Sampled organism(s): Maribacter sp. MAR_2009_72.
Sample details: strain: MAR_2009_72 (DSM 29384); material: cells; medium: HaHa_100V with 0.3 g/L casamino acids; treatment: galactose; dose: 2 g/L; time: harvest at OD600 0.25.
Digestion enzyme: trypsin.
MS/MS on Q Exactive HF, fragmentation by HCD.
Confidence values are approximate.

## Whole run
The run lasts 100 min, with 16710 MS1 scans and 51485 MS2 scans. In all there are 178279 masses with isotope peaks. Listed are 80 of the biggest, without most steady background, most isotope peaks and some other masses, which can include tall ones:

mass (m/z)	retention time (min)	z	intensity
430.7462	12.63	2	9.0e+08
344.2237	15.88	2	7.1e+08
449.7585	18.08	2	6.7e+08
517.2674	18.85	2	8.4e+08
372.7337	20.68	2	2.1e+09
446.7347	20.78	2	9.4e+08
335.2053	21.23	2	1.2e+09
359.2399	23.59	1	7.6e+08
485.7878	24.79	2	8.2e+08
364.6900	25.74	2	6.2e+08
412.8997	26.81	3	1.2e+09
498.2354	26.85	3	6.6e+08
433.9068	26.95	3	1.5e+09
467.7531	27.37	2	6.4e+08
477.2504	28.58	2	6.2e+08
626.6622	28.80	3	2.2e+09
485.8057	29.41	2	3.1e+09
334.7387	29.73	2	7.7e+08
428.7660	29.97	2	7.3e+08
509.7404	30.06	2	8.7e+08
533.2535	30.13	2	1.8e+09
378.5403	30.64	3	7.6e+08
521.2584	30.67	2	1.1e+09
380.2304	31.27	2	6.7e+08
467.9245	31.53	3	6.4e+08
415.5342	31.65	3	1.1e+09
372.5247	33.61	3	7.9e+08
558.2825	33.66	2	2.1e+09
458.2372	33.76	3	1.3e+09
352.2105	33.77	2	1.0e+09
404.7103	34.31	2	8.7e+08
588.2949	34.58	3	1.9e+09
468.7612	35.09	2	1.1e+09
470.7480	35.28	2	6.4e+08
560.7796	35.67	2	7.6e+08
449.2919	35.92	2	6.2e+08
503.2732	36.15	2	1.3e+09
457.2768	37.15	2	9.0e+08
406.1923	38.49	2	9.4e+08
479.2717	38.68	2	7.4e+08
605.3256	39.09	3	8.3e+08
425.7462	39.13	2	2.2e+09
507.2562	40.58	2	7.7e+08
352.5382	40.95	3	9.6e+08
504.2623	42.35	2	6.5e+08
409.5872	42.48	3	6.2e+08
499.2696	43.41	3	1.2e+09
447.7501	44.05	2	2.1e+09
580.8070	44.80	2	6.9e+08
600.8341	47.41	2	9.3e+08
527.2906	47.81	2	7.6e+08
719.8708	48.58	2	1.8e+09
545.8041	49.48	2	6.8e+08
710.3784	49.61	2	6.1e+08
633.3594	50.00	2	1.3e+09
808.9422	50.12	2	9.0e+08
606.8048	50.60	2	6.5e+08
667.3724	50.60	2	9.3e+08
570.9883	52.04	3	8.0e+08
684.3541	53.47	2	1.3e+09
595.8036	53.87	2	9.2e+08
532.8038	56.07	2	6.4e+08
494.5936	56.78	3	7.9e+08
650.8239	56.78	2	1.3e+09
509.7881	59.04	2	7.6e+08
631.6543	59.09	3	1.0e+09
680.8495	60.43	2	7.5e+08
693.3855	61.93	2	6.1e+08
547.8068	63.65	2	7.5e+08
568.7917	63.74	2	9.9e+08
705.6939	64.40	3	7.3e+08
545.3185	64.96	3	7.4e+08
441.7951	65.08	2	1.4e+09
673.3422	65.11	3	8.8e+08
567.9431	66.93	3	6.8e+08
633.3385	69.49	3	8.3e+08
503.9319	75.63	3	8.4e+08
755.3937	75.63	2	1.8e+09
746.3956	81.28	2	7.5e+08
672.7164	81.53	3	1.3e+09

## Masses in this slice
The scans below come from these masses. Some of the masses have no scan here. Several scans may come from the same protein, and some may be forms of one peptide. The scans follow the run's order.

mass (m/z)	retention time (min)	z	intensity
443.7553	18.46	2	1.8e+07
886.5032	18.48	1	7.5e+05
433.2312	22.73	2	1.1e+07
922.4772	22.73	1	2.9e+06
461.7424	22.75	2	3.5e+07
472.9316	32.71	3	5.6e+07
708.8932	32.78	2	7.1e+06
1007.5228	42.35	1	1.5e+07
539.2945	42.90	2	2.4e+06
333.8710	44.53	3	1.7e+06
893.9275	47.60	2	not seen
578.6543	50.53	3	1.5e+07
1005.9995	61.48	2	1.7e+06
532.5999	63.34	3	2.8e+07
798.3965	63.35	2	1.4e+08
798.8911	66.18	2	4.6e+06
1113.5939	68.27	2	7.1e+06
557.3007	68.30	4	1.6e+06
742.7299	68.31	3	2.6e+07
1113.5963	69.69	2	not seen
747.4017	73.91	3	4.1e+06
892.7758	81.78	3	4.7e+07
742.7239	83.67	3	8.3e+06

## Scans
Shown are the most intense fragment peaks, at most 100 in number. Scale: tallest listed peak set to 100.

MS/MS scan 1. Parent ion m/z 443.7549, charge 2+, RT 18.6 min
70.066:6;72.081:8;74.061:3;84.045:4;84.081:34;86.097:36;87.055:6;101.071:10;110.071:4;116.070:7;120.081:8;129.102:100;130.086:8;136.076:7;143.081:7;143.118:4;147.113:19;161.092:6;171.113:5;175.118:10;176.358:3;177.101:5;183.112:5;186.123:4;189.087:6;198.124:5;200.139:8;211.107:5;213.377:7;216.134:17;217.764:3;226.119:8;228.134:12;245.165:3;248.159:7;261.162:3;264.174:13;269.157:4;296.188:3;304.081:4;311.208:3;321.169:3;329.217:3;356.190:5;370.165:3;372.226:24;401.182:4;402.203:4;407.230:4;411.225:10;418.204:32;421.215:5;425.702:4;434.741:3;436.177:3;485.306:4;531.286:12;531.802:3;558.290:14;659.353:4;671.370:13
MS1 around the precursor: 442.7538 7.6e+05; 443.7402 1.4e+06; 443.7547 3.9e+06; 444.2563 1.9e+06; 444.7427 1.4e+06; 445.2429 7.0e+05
Top candidate: SKIFYTK
Estimated confidence: 0.99
Source protein: Isocitrate dehydrogenase [NADP] (SAMN05192540_3379, A0A1H4T7T3, Maribacter dokdonensis)
Assigned peaks:
ion	m/z
y1-H2O	129.102
imm. L/I	86.097
imm. K-NH3	84.081
y1	147.113
b2	216.134
y4	558.290
y5	671.370
y3	411.225
y1-NH3	130.086
imm. F	120.081
imm. Y	136.076
y2	248.159
b2-H2O	198.124
b3	329.217
b3-H2O	311.208
imm. T	74.061

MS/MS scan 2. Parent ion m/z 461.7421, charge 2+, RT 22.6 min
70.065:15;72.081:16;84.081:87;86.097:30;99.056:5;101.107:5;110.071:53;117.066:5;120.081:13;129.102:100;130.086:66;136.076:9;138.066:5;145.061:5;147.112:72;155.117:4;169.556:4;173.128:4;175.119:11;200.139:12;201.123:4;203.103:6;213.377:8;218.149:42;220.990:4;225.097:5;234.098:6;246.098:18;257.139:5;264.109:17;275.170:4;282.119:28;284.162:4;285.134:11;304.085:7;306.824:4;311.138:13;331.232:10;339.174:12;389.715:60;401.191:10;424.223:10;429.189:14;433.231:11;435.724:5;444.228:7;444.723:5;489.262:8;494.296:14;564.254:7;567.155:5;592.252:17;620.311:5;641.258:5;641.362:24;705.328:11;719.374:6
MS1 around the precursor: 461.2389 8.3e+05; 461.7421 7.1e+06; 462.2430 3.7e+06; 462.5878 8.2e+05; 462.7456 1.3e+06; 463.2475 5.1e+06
Top candidate: GSHFYLAK
Estimated confidence: 0.99
Source protein: a variant or close relative of Isocitrate dehydrogenase [NADP] (SAMN05192540_3379, A0A1H4T7T3, Maribacter dokdonensis)
Assigned peaks:
ion	m/z
y1-H2O	129.102
imm. K-NH3	84.081
y1	147.112
y1-NH3	130.086
y6^2	389.715
imm. H	110.071
y2	218.149
imm. L/I	86.097
b3	282.119
y5	641.362
b5	592.252
b3-H2O	264.109
y4	494.296
b4	429.189
int FY	311.138
imm. F	120.081
y2-H2O	200.139
y7^2	433.231
int HF	285.134
b6	705.328
y7-H2O^2	424.223
a4	401.191
y3	331.232
imm. Y	136.076
a5	564.254
imm. K	101.107
b2	145.061
a2	117.066
int SH	225.097
int HF-CO	257.139
y2-NH3	201.123

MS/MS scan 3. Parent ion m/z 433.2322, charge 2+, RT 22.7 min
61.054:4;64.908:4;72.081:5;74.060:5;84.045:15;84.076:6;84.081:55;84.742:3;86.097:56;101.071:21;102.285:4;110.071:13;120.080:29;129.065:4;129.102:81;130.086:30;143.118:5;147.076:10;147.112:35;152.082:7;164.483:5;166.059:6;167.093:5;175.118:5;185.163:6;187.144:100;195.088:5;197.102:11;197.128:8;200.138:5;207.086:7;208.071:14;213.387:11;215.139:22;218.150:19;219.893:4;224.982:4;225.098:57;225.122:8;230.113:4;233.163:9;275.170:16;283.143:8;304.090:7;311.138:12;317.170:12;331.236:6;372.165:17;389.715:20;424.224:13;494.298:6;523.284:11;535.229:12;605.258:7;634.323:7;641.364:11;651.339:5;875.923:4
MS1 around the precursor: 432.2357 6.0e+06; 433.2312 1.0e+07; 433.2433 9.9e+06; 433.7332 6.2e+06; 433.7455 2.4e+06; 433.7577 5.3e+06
Against scan 2, the neutral mass is about 57.02 Da lighter. The two peak together, so the shorter may have broken off the longer in the ion source. Shared peaks include scan 2's y1, y2, y3, y4, y5 and y6^2. Shifted by that mass: that scan's b3 to 225.098 (b2 here), b4 to 372.165 (b3 here), b5 to 535.229 (b4 here).
Top candidate: SHFYLAK
Estimated confidence: 0.99
Source protein: a variant or close relative of Isocitrate dehydrogenase [NADP] (SAMN05192540_3379, A0A1H4T7T3, Maribacter dokdonensis)
Assigned peaks:
ion	m/z
y1-H2O	129.102
b2	225.098
imm. L/I	86.097
imm. K-NH3	84.081
y1	147.112
y1-NH3	130.086
imm. F	120.080
y6^2	389.715
y2	218.150
b3	372.165
imm. H	110.071
precursor-H2O^2	424.224
b4	535.229
a2	197.102
y5	641.364
b2-H2O	207.086
y4	494.298
y3	331.236
y2-H2O	200.138

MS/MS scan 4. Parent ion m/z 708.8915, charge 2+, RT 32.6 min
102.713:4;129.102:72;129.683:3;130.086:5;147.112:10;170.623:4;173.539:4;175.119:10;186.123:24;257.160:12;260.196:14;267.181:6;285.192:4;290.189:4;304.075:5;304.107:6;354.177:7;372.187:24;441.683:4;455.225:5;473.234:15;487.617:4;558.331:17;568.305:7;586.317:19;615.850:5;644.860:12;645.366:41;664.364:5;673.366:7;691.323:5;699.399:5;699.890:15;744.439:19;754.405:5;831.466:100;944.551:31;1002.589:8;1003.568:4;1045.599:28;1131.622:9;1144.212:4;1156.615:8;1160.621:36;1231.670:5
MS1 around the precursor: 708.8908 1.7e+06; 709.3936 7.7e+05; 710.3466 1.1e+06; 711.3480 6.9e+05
Top candidate: AGKDTISVSGNVLR
Estimated confidence: 0.99
Source protein: a variant or close relative of Isocitrate dehydrogenase [NADP] (SAMN05192540_3379, A0A1H4T7T3, Maribacter dokdonensis)
Assigned peaks:
ion	m/z
y8	831.466
y6	645.366
y11	1160.621
y9	944.551
y10	1045.599
b4	372.187
int GK	186.123
b6	586.317
y7	744.439
y5	558.331
b5	473.234
precursor-H2O^2	699.890
y12^2	644.860
b3	257.160
y1	175.119
b4-H2O	354.177
y13^2	673.366
b6-H2O	568.305
b5-H2O	455.225
b8-H2O	754.405
y13-H2O^2	664.364

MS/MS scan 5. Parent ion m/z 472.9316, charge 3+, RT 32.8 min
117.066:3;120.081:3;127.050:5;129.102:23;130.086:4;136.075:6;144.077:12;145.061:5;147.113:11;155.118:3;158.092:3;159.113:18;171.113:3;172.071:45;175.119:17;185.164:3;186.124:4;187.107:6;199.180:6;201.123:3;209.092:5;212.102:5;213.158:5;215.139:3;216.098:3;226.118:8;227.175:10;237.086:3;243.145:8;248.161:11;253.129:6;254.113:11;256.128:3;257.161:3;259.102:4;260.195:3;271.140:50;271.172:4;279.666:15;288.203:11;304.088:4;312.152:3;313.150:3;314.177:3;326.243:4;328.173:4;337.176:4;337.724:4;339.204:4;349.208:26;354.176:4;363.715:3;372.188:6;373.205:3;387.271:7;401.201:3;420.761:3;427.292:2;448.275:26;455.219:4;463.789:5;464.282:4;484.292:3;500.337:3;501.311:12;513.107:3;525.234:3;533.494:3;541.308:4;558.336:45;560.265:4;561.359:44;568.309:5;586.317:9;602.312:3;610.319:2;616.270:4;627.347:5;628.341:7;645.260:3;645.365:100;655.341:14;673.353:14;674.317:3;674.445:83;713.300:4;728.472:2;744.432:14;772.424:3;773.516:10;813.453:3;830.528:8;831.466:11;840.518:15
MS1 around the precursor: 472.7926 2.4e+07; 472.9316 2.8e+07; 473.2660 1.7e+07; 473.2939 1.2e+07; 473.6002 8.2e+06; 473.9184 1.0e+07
The same neutral mass as scan 4, in a different charge state and at about the same time. Recurring here: scan 4's b3, b4, b6, y1, y5, y6, y7 and y8.
Top candidate: AGKDTISVSGNVLR
Estimated confidence: 0.99
Source protein: a variant or close relative of Isocitrate dehydrogenase [NADP] (SAMN05192540_3379, A0A1H4T7T3, Maribacter dokdonensis)
Assigned peaks:
ion	m/z
y6	645.365
int GNV	271.140
y5	558.336
y1	175.119
b7	673.353
y7	744.432
b7-H2O	655.341
y4	501.311
y8	831.466
y2	288.203
b6	586.317
y3	387.271
y6-NH3	628.341
b4	372.188
b6-H2O	568.309
y6-H2O	627.347
b5-H2O	455.219
y2-NH3	271.172
b7-H2O^2	328.173
b7^2	337.176
y5-NH3	541.308
b4-H2O	354.176
int SGN	259.102
y7-H2O^2	363.715
b3	257.161
y6-H2O^2	314.177
y1-NH3	158.092
y8-H2O	813.453
b3-H2O^2	120.081
y4-NH3	484.292
b8	772.424

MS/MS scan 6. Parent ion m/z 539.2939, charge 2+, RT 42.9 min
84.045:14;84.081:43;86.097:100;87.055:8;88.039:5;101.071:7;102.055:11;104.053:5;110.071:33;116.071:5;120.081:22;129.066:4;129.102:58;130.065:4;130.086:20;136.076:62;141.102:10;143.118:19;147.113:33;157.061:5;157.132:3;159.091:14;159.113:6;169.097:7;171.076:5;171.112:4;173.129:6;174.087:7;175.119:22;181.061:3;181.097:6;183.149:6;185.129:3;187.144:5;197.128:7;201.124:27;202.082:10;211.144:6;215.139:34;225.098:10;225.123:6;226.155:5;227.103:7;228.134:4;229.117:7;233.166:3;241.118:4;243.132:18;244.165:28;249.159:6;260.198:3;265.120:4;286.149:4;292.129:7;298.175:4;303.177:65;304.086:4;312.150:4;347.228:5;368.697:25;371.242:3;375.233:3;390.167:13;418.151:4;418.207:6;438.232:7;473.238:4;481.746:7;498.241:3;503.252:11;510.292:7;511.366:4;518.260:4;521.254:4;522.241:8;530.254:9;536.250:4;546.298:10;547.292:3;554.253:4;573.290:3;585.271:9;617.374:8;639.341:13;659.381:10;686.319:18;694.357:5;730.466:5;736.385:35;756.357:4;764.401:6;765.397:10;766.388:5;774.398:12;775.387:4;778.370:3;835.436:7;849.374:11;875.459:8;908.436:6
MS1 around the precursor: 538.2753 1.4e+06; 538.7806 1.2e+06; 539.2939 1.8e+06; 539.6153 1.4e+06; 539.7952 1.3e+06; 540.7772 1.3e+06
Top candidate: EIVPEYISK
Estimated confidence: 0.85
Could also be: something unlisted (confidence 0.15)
Source protein: NDP-sugar epimerase, includes UDP-GlcNAc-inverting 4,6-dehydratase FlaA1 and capsular polysaccharide biosynthesis protein EpsC (SAMN05192540_2564, A0A1H4QFL1, Maribacter dokdonensis)
Assigned peaks:
ion	m/z
imm. L/I	86.097
imm. Y	136.076
y1-H2O	129.102
imm. K-NH3	84.081
y6	736.385
a2	215.139
y1	147.113
y6^2	368.697
y1-NH3	130.086
b2	243.132
imm. E-H2O	84.045
int PEY	390.167
int PEYI	503.252
a1	102.055
y4	510.292
b2-H2O	225.123
y3	347.228

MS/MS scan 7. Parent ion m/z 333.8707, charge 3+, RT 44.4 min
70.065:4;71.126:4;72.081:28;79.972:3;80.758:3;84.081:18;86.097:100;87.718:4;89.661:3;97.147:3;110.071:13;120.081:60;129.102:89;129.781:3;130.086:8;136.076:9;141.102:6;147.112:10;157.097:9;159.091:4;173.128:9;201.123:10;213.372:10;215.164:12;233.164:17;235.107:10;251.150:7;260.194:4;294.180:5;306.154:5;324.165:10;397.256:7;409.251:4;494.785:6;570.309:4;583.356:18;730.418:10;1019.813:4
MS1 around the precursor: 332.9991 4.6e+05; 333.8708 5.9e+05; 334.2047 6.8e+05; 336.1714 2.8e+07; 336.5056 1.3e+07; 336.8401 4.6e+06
Top candidate: GVLFSVHLK
Estimated confidence: 0.95
Source protein: a variant or close relative of Isocitrate dehydrogenase [NADP] (SAMN05192540_3379, A0A1H4T7T3, Maribacter dokdonensis)
Assigned peaks:
ion	m/z
imm. L/I	86.097
a2	129.102
imm. F	120.081
imm. V	72.081
y5	583.356
imm. K-NH3	84.081
imm. H	110.071
y1	147.112
int SVH	324.165
y6	730.418
int FS	235.107
b2	157.097
y1-NH3	130.086
int HL	251.150
y3	397.256
int SVH-H2O	306.154
y2	260.194

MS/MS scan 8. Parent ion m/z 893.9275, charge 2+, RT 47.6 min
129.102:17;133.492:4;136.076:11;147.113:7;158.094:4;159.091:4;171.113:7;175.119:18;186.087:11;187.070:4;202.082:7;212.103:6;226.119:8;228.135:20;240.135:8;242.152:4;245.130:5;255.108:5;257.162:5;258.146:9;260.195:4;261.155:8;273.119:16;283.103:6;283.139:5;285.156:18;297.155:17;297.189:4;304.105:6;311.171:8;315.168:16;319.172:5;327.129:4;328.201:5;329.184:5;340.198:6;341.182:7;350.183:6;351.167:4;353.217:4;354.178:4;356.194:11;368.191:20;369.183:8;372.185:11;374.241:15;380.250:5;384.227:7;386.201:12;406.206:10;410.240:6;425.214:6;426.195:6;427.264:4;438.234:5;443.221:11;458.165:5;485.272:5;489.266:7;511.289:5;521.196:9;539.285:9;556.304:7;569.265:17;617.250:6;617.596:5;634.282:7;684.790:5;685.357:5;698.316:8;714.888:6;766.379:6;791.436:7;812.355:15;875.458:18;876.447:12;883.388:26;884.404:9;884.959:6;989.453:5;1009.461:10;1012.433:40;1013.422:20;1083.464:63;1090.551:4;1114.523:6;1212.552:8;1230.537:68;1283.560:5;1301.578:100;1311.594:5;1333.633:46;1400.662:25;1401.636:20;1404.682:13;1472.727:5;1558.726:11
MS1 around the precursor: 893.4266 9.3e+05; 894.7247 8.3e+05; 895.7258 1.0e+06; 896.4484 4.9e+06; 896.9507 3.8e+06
Top candidate: LNSAVAFAEANEYSGSR via the M+1 peak
Estimated confidence: 0.99
Assigned peaks:
ion	m/z
y12	1301.578
y11	1230.537
y10	1083.464
y9	1012.433
y8	883.388
y13	1400.662
b4-H2O	368.191
b2	228.135
y1	175.119
y5	569.265
b3-H2O	297.155
b3	315.168
int NSA	273.119
y7	812.355
b4	386.201
int AN	186.087
int NSAV	372.185
imm. Y	136.076
y15	1558.726
y4	406.206
int SAV	258.146
b6-NH3	539.285
precursor-H2O^2	884.404
y6	698.316
b4-NH3	369.183
int SAV-H2O	240.135
b6	556.304
int NS	202.082
int AV	171.113
y12-H2O	1283.560
b5	485.272
int NSA-H2O	255.108
y3	319.172
int SAVA	329.184
b7-H2O	685.357
y1-NH3	158.094
int AVA	242.152

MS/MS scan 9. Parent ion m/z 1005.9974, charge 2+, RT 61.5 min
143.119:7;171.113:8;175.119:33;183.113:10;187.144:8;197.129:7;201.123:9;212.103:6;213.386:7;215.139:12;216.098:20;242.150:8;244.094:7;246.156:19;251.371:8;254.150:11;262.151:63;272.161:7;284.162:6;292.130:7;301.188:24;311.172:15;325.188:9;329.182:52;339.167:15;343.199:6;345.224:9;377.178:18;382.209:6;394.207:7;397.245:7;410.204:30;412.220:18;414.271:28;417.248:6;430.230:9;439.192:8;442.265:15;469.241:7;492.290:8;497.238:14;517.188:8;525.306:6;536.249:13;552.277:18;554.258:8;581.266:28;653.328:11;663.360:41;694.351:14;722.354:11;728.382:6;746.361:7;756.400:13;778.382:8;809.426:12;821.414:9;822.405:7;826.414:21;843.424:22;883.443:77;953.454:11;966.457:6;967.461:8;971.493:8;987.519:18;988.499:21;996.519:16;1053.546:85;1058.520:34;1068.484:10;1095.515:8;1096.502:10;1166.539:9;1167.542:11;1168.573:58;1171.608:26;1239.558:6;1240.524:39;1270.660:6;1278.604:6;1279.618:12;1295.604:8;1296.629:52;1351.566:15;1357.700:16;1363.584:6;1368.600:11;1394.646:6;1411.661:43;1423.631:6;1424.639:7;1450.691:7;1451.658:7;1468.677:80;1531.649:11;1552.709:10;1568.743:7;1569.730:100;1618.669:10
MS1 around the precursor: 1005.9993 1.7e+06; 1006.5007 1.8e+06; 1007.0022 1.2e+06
Top candidate: no peptide assigned
Seems to contain ions of: THEALPEPTEEELLEQAEYQEELER [z=3] - y1 175.119, y3 417.248, b4 439.192, b5 552.277, y7 966.457, y9 1166.539, y11 1423.631

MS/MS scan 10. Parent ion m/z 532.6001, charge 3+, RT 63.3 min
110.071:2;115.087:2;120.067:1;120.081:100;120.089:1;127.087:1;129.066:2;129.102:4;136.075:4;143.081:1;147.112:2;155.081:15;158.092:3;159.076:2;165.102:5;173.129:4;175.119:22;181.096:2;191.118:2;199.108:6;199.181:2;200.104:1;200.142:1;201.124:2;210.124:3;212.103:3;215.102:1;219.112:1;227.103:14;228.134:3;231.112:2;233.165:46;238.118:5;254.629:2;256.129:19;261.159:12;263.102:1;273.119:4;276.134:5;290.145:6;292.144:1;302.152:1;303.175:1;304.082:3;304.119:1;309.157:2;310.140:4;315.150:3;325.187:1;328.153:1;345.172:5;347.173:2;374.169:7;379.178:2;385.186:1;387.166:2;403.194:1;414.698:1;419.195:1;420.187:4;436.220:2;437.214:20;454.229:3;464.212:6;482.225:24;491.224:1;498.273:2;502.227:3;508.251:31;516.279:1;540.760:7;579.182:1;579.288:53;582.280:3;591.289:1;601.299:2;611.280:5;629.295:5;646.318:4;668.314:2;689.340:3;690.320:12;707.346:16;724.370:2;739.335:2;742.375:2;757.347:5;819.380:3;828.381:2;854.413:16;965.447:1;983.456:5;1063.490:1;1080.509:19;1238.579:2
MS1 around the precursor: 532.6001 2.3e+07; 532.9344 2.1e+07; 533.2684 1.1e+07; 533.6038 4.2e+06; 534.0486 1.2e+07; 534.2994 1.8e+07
Top candidate: FLPGTPEFQAAFDR
Estimated confidence: 0.99
Assigned peaks:
ion	m/z
imm. F	120.081
y5	579.288
a2	233.165
y4	508.251
int PGTPE	482.225
y1	175.119
y3	437.214
int PGT	256.129
y9	1080.509
y7	854.413
y6	707.346
int PG	155.081
int PE	227.103
b2	261.159
y6-NH3	690.320
y9^2	540.760
int PEF	374.169
y2	290.145
int TP	199.108
int PGTPEF	629.295
int FQ	276.134
y8	983.456
int PGT-H2O	238.118
y11-NH3^2	611.280
y6-H2O^2	345.172
int TPE-H2O	310.140
y3-NH3	420.187
y2-NH3	273.119
int PEFQ	502.227
y10-H2O^2	582.280
y6-H2O	689.340
y1-NH3	158.092
int GT	159.076
int AA-CO	115.087
b7	742.375
int TP-H2O	181.096
b7-H2O	724.370
b5-H2O	498.273
y12^2	668.314
int FQA	347.173
y4^2	254.629
y11	1238.579
int QA	200.104
y8-H2O	965.447
int AA	143.081
y3^2	219.112
int PG-CO	127.087
b5	516.279
y7-NH3^2	419.195
y4-NH3	491.224
int TPE	328.153
y9-NH3	1063.490
int FD	263.102

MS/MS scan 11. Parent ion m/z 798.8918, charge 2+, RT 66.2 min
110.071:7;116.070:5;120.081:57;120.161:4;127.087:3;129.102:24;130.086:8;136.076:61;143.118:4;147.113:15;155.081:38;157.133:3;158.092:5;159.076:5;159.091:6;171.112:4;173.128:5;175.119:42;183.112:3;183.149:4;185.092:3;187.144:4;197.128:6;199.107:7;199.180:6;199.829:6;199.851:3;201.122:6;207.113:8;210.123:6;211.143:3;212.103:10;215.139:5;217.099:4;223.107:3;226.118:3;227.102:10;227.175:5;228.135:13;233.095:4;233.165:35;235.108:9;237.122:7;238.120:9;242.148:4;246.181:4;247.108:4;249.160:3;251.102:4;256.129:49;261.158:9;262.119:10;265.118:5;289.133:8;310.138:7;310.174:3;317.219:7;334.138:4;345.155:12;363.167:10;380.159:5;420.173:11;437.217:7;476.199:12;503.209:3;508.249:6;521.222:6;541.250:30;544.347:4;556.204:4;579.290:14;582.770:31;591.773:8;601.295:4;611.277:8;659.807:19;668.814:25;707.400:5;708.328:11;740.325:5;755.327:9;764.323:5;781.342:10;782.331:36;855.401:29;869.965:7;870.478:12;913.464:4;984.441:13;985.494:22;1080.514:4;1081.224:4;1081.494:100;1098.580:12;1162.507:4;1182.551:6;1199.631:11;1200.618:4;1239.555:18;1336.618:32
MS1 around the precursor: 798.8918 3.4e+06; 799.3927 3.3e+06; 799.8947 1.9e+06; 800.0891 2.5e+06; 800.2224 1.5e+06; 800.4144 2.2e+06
Relative to scan 10, this peptide measures about 0.99 Da heavier. The peaks in common include that scan's b2, y1, y3, y4 and y5. Moved by the same mass, divided by the ion's charge: scan 10's y6 to 708.328, y7 to 855.401, y8 to 984.441, y9 to 1081.494, y9^2 to 541.250.
Top candidate: FLPGTPEFQ(deam)AAFDR
Estimated confidence: 0.99
Assigned peaks:
ion	m/z
y9	1081.494
imm. F	120.081
int PGT	256.129
y1	175.119
int PG	155.081
a2	233.165
y12	1336.618
y10-H2O^2	582.770
y9^2	541.250
y7	855.401
y12^2	668.814
y12-H2O^2	659.807
y11	1239.555
y5	579.290
y8	984.441
y6	708.328
int PE	227.102
b2	261.158
int PGT-H2O	238.120
y11-H2O^2	611.277
y10^2	591.773
y3	437.217
int TP	199.107
y10	1182.551
y4	508.249
y1-NH3	158.092
int GT	159.076
int TP-CO	171.112
int AFD	334.138
int LP-CO	183.149
int LP	211.143
int PG-CO	127.087

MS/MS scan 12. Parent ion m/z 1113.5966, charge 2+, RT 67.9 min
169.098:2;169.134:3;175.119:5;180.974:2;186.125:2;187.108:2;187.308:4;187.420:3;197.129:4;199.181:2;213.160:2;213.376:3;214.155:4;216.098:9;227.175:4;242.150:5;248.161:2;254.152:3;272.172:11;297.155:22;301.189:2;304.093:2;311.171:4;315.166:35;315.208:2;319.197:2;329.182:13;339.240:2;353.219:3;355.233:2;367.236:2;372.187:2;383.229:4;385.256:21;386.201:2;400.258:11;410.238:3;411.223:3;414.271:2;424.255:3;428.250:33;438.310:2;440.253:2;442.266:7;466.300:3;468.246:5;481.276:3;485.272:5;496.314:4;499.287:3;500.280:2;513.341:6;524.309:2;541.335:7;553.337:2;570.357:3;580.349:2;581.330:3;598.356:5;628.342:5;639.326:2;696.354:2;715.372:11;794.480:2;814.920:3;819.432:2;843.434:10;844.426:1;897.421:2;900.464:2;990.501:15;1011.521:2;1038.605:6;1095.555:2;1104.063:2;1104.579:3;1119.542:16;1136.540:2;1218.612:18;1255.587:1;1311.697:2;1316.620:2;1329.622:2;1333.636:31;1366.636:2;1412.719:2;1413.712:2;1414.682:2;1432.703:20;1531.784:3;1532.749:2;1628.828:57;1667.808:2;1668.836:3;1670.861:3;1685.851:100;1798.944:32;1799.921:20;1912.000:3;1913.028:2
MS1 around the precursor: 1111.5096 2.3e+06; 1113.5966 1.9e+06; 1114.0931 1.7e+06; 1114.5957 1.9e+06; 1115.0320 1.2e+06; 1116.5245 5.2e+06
Top candidate: VSQIIGPVVDVEFQSGADLPR
Estimated confidence: 0.99
Assigned peaks:
ion	m/z
y16	1685.851
y15	1628.828
b3	315.166
b4	428.250
y17	1798.944
y12	1333.636
b3-H2O	297.155
y3	385.256
y13	1432.703
y11	1218.612
y10	1119.542
y9	990.501
int SQI	329.182
y2	272.172
a4	400.258
y7	715.372
y8	843.434
int SQ	216.098
int SQII	442.266
b5	541.335
a5	513.341
y1	175.119
int QI	242.150
y6	628.342
b6	598.356
int PV	197.129
int QI-CO	214.155
int SQI-H2O	311.171
int II	227.175
y15^2	814.920
b4-NH3	411.223
y16-NH3	1668.836
y14	1531.784
b4-H2O	410.238
int PV-CO	169.134
int GPV	254.152
int GPVV	353.219
precursor-H2O^2	1104.579
b6-NH3	581.330
a6	570.357
b2	187.108
int II-CO	199.181
b6-H2O	580.349
b8	794.480
b5-NH3	524.309
b2-H2O	169.098
int IGPV	367.236
int QII	355.233
y4	500.280
y12-NH3	1316.620

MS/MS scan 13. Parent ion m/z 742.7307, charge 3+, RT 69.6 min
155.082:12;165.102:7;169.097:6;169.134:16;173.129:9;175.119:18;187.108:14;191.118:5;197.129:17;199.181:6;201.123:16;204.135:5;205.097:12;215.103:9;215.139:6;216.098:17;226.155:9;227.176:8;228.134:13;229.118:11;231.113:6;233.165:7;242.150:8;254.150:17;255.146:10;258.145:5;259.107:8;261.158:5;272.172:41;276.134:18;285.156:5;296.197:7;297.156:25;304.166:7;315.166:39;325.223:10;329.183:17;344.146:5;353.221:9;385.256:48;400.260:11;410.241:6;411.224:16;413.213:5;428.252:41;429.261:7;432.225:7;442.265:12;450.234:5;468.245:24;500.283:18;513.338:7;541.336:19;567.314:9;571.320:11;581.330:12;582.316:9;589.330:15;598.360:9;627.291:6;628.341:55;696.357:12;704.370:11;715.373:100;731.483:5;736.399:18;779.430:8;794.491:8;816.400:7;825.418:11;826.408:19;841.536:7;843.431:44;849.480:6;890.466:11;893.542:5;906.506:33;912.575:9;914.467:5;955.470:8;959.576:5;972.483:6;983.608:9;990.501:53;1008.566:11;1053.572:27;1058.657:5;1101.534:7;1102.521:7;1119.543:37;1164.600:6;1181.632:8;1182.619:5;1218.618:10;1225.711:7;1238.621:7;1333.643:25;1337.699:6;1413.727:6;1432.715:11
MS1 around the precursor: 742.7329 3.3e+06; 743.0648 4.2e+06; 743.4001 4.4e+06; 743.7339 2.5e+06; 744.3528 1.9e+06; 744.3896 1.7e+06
Same neutral mass as scan 12, in a different charge state, but 2 min later. The peaks in common include that scan's y6, y7, y8, y9, y10, y11, y12 and y13.
Top candidate: VSQIIGPVVDVEFQSGADLPR
Estimated confidence: 0.99
Assigned peaks:
ion	m/z
y7	715.373
y6	628.341
y9	990.501
y3	385.256
y8	843.431
y2	272.172
b4	428.252
b3	315.166
y10	1119.543
b3-H2O	297.156
y12	1333.643
y8-NH3	826.408
b5	541.336
y4	500.283
int FQ	276.134
y1	175.119
int GPV	254.150
int SQI	329.183
int PV	197.129
int SQ	216.098
int PV-CO	169.134
b4-NH3	411.224
int VE-CO	201.123
b2	187.108
b6-NH3	581.330
int GP	155.082
int SQII	442.265
y5	571.320
y13	1432.715
b10	1008.566
int VE	229.118
y8-H2O	825.418
y11	1218.618
y2-NH3	255.146
int GPVV	353.221
b6	598.360
int VD	215.103
int QI	242.150
int II	227.176
int PVV	296.197
y10-NH3	1102.521
y10-H2O	1101.534
a5	513.338
y9-H2O	972.483
b2-H2O	169.097
int II-CO	199.181
b4-H2O	410.241
int DVE	344.146
b9	893.542
y8-H2O^2	413.213

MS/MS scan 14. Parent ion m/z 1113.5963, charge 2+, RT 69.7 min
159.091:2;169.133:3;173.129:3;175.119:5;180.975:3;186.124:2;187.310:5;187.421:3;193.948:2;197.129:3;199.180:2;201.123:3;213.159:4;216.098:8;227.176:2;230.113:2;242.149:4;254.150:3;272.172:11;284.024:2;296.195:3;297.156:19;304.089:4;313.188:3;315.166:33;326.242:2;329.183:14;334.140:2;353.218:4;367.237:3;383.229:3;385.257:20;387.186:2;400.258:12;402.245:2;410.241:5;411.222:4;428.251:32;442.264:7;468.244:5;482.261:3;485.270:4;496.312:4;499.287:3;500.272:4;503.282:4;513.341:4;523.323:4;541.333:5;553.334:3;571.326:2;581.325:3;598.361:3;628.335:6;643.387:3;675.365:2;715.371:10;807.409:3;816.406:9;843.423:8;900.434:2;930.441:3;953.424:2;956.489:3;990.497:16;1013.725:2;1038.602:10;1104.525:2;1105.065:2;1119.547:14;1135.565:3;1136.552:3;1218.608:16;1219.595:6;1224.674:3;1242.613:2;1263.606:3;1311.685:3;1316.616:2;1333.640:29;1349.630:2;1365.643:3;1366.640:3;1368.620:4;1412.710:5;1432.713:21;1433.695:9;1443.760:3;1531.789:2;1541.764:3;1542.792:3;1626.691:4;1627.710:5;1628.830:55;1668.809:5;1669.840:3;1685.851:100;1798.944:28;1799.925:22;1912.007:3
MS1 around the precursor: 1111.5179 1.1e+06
Same precursor as scan 12, but 2 min later. Recurring here: scan 12's y10, y11, y12, y13, y14, y15, y16 and y17.
Top candidate: VSQIIGPVVDVEFQSGADLPR
Estimated confidence: 0.99
Assigned peaks:
ion	m/z
y16	1685.851
y15	1628.830
b3	315.166
b4	428.251
y12	1333.640
y17	1798.944
y13	1432.713
y3	385.257
b3-H2O	297.156
y9	990.497
y11	1218.608
int SQI	329.183
y10	1119.547
a4	400.258
y2	272.172
y7	715.371
y8	843.423
int SQ	216.098
int SQII	442.264
y6	628.335
b5	541.333
y16-NH3	1668.809
y1	175.119
b4-H2O	410.241
int QI	242.149
b4-NH3	411.222
int GPVV	353.218
a5	513.341
b5-H2O	523.323
b6-NH3	581.325
y18	1912.007
int PV	197.129
int PVV	296.195
int PV-CO	169.133
int GPV	254.150
b6	598.361
int IGPV	367.237
int II-CO	199.180
y14	1531.789
int II	227.176
precursor-NH3^2	1105.065
y5	571.326
y12-NH3	1316.616

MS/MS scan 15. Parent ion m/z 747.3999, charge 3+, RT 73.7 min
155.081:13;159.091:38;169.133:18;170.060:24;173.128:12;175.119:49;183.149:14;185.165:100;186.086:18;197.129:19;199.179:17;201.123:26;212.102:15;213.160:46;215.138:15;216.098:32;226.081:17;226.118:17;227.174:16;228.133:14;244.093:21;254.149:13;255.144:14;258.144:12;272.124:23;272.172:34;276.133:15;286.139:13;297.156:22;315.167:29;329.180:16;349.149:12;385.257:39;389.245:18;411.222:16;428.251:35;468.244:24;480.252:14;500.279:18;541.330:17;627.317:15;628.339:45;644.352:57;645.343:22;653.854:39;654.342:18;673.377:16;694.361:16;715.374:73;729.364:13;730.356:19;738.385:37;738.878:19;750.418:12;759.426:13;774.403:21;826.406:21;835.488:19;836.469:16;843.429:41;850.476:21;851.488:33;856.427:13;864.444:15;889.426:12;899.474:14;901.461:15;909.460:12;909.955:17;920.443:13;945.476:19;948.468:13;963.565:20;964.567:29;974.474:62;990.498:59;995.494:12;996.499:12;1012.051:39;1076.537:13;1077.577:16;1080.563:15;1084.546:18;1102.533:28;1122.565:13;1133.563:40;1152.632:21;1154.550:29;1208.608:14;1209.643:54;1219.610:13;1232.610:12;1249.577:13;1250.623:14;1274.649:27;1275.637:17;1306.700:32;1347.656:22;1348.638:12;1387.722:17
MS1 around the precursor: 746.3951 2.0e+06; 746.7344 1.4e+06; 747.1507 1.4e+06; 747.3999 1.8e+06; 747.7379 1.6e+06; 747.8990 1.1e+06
Relative to scan 12, the neutral mass is about 14.00 Da heavier. Recurring here: scan 12's y1, y2, y3, y4, y6, y7, y8 and y9. Shifted by that mass: scan 12's y10 to 1133.563, y11 to 1232.610, y12 to 1347.656.
Top candidate: VSQIIGPVVDVE(me)FQSGADLPR
Estimated confidence: 0.90
Assigned peaks:
ion	m/z
y7	715.374
y9	990.498
y1	175.119
y6	628.339
y8	843.429
y10	1133.563
y3	385.257
b4	428.251
y2	272.172
int SGA	216.098
b3	315.167
b3-H2O	297.156
y12	1347.656
int GAD	244.093
y8-NH3	826.406
y4	500.279
b5	541.330
int SQI	329.180
b4-NH3	411.222
y2-NH3	255.144
int GPV	254.149
y11	1232.610

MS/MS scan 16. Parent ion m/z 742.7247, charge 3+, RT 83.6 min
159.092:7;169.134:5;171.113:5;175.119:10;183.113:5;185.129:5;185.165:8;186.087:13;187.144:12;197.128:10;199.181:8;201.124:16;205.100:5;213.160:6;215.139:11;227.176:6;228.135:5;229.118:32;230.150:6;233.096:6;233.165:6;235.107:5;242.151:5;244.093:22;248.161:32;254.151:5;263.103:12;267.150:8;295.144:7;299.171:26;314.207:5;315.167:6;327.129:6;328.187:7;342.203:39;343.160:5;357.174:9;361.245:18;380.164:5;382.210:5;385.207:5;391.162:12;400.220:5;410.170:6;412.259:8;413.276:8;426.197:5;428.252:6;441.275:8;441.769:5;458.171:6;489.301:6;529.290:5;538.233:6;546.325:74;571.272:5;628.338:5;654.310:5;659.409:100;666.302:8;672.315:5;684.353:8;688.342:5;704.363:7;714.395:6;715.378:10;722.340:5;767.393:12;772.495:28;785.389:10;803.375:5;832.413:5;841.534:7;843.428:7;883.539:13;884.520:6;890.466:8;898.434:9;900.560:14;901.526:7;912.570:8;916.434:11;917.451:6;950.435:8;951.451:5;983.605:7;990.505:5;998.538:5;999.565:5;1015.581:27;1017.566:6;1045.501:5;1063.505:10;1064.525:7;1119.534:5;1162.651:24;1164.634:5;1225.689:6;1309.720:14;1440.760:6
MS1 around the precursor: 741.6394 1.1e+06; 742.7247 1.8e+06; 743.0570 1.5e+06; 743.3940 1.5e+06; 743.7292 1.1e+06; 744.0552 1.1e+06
Top candidate: IDIVGGETMFFDQIIGQITK via the M+1 peak
Estimated confidence: 0.90
Source protein: Uncharacterized membrane protein YqiK, contains Band7/PHB/SPFH domain (SAMN05192540_3096, A0A1H4S998, Maribacter dokdonensis)
Assigned peaks:
ion	m/z
y6	659.409
y5	546.325
b3	342.203
b2	229.118
y2	248.161
y7	772.495
y9	1015.581
int IGQ	299.171
y10	1162.651
int DQ	244.093
y3	361.245
a2	201.124
y11	1309.720
y8	900.560
int GQ	186.087
int FD	263.103
b8-H2O	767.393
int FDQ	391.162
int IT-CO	187.144
b9	916.434
int IT	215.139
int IT-H2O	197.128
b10	1063.505
b9-H2O	898.434
b4	441.275
int II-CO	199.181
int FF-CO	267.150
int QIIG	412.259
a4	413.276
b7	684.353
int IV-CO	185.165
int DIV	328.187
int FF	295.144
y4	489.301
y2-H2O	230.150
int FFD	410.170
int II	227.176
int IV	213.160
int TM	233.096
int FFDQ	538.233
y12	1440.760
y8-H2O^2	441.769
int DIVG	385.207
y18-NH3^2	990.505
int IG	171.113
int GQIT	400.220
a3	314.207
int TMF	380.164
int QI	242.151
int VGGE	343.160
int TM-CO	205.100
int FD-CO	235.107
b10-H2O	1045.501

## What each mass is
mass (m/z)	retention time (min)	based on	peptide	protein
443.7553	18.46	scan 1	SKIFYTK	Isocitrate dehydrogenase [NADP] (A0A1H4T7T3)
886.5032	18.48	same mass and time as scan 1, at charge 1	SKIFYTK	Isocitrate dehydrogenase [NADP] (A0A1H4T7T3)
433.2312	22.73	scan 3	SHFYLAK	a variant or close relative of Isocitrate dehydrogenase [NADP] (A0A1H4T7T3)
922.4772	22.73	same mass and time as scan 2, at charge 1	GSHFYLAK	a variant or close relative of Isocitrate dehydrogenase [NADP] (A0A1H4T7T3)
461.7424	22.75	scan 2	GSHFYLAK	a variant or close relative of Isocitrate dehydrogenase [NADP] (A0A1H4T7T3)
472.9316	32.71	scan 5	AGKDTISVSGNVLR	a variant or close relative of Isocitrate dehydrogenase [NADP] (A0A1H4T7T3)
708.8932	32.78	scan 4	AGKDTISVSGNVLR	a variant or close relative of Isocitrate dehydrogenase [NADP] (A0A1H4T7T3)
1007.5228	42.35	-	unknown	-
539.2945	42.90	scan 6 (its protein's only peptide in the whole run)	EIVPEYISK	NDP-sugar epimerase, includes UDP-GlcNAc-inverting 4,6-dehydratase FlaA1 and capsular polysaccharide biosynthesis protein EpsC (A0A1H4QFL1) (rests on one peptide)
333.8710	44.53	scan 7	GVLFSVHLK	a variant or close relative of Isocitrate dehydrogenase [NADP] (A0A1H4T7T3)
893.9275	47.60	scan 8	LNSAVAFAEANEYSGSR via the M+1 peak	-
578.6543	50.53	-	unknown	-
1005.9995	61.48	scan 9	unknown	-
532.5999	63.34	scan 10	FLPGTPEFQAAFDR	-
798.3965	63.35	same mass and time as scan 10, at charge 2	FLPGTPEFQAAFDR	-
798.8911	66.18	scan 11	FLPGTPEFQ(deam)AAFDR	-
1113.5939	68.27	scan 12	VSQIIGPVVDVEFQSGADLPR	-
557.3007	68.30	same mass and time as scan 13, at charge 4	VSQIIGPVVDVEFQSGADLPR	-
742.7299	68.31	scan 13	VSQIIGPVVDVEFQSGADLPR	-
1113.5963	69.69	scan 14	VSQIIGPVVDVEFQSGADLPR	-
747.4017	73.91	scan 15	VSQIIGPVVDVE(me)FQSGADLPR	-
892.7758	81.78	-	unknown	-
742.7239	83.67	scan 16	IDIVGGETMFFDQIIGQITK via the M+1 peak	Uncharacterized membrane protein YqiK, contains Band7/PHB/SPFH domain (A0A1H4S998)

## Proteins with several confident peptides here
- Scans 1, 2, 3, 4, 5 and 7: 5 peptides of Isocitrate dehydrogenase [NADP] (SAMN05192540_3379, A0A1H4T7T3, Maribacter dokdonensis) or of its close relatives.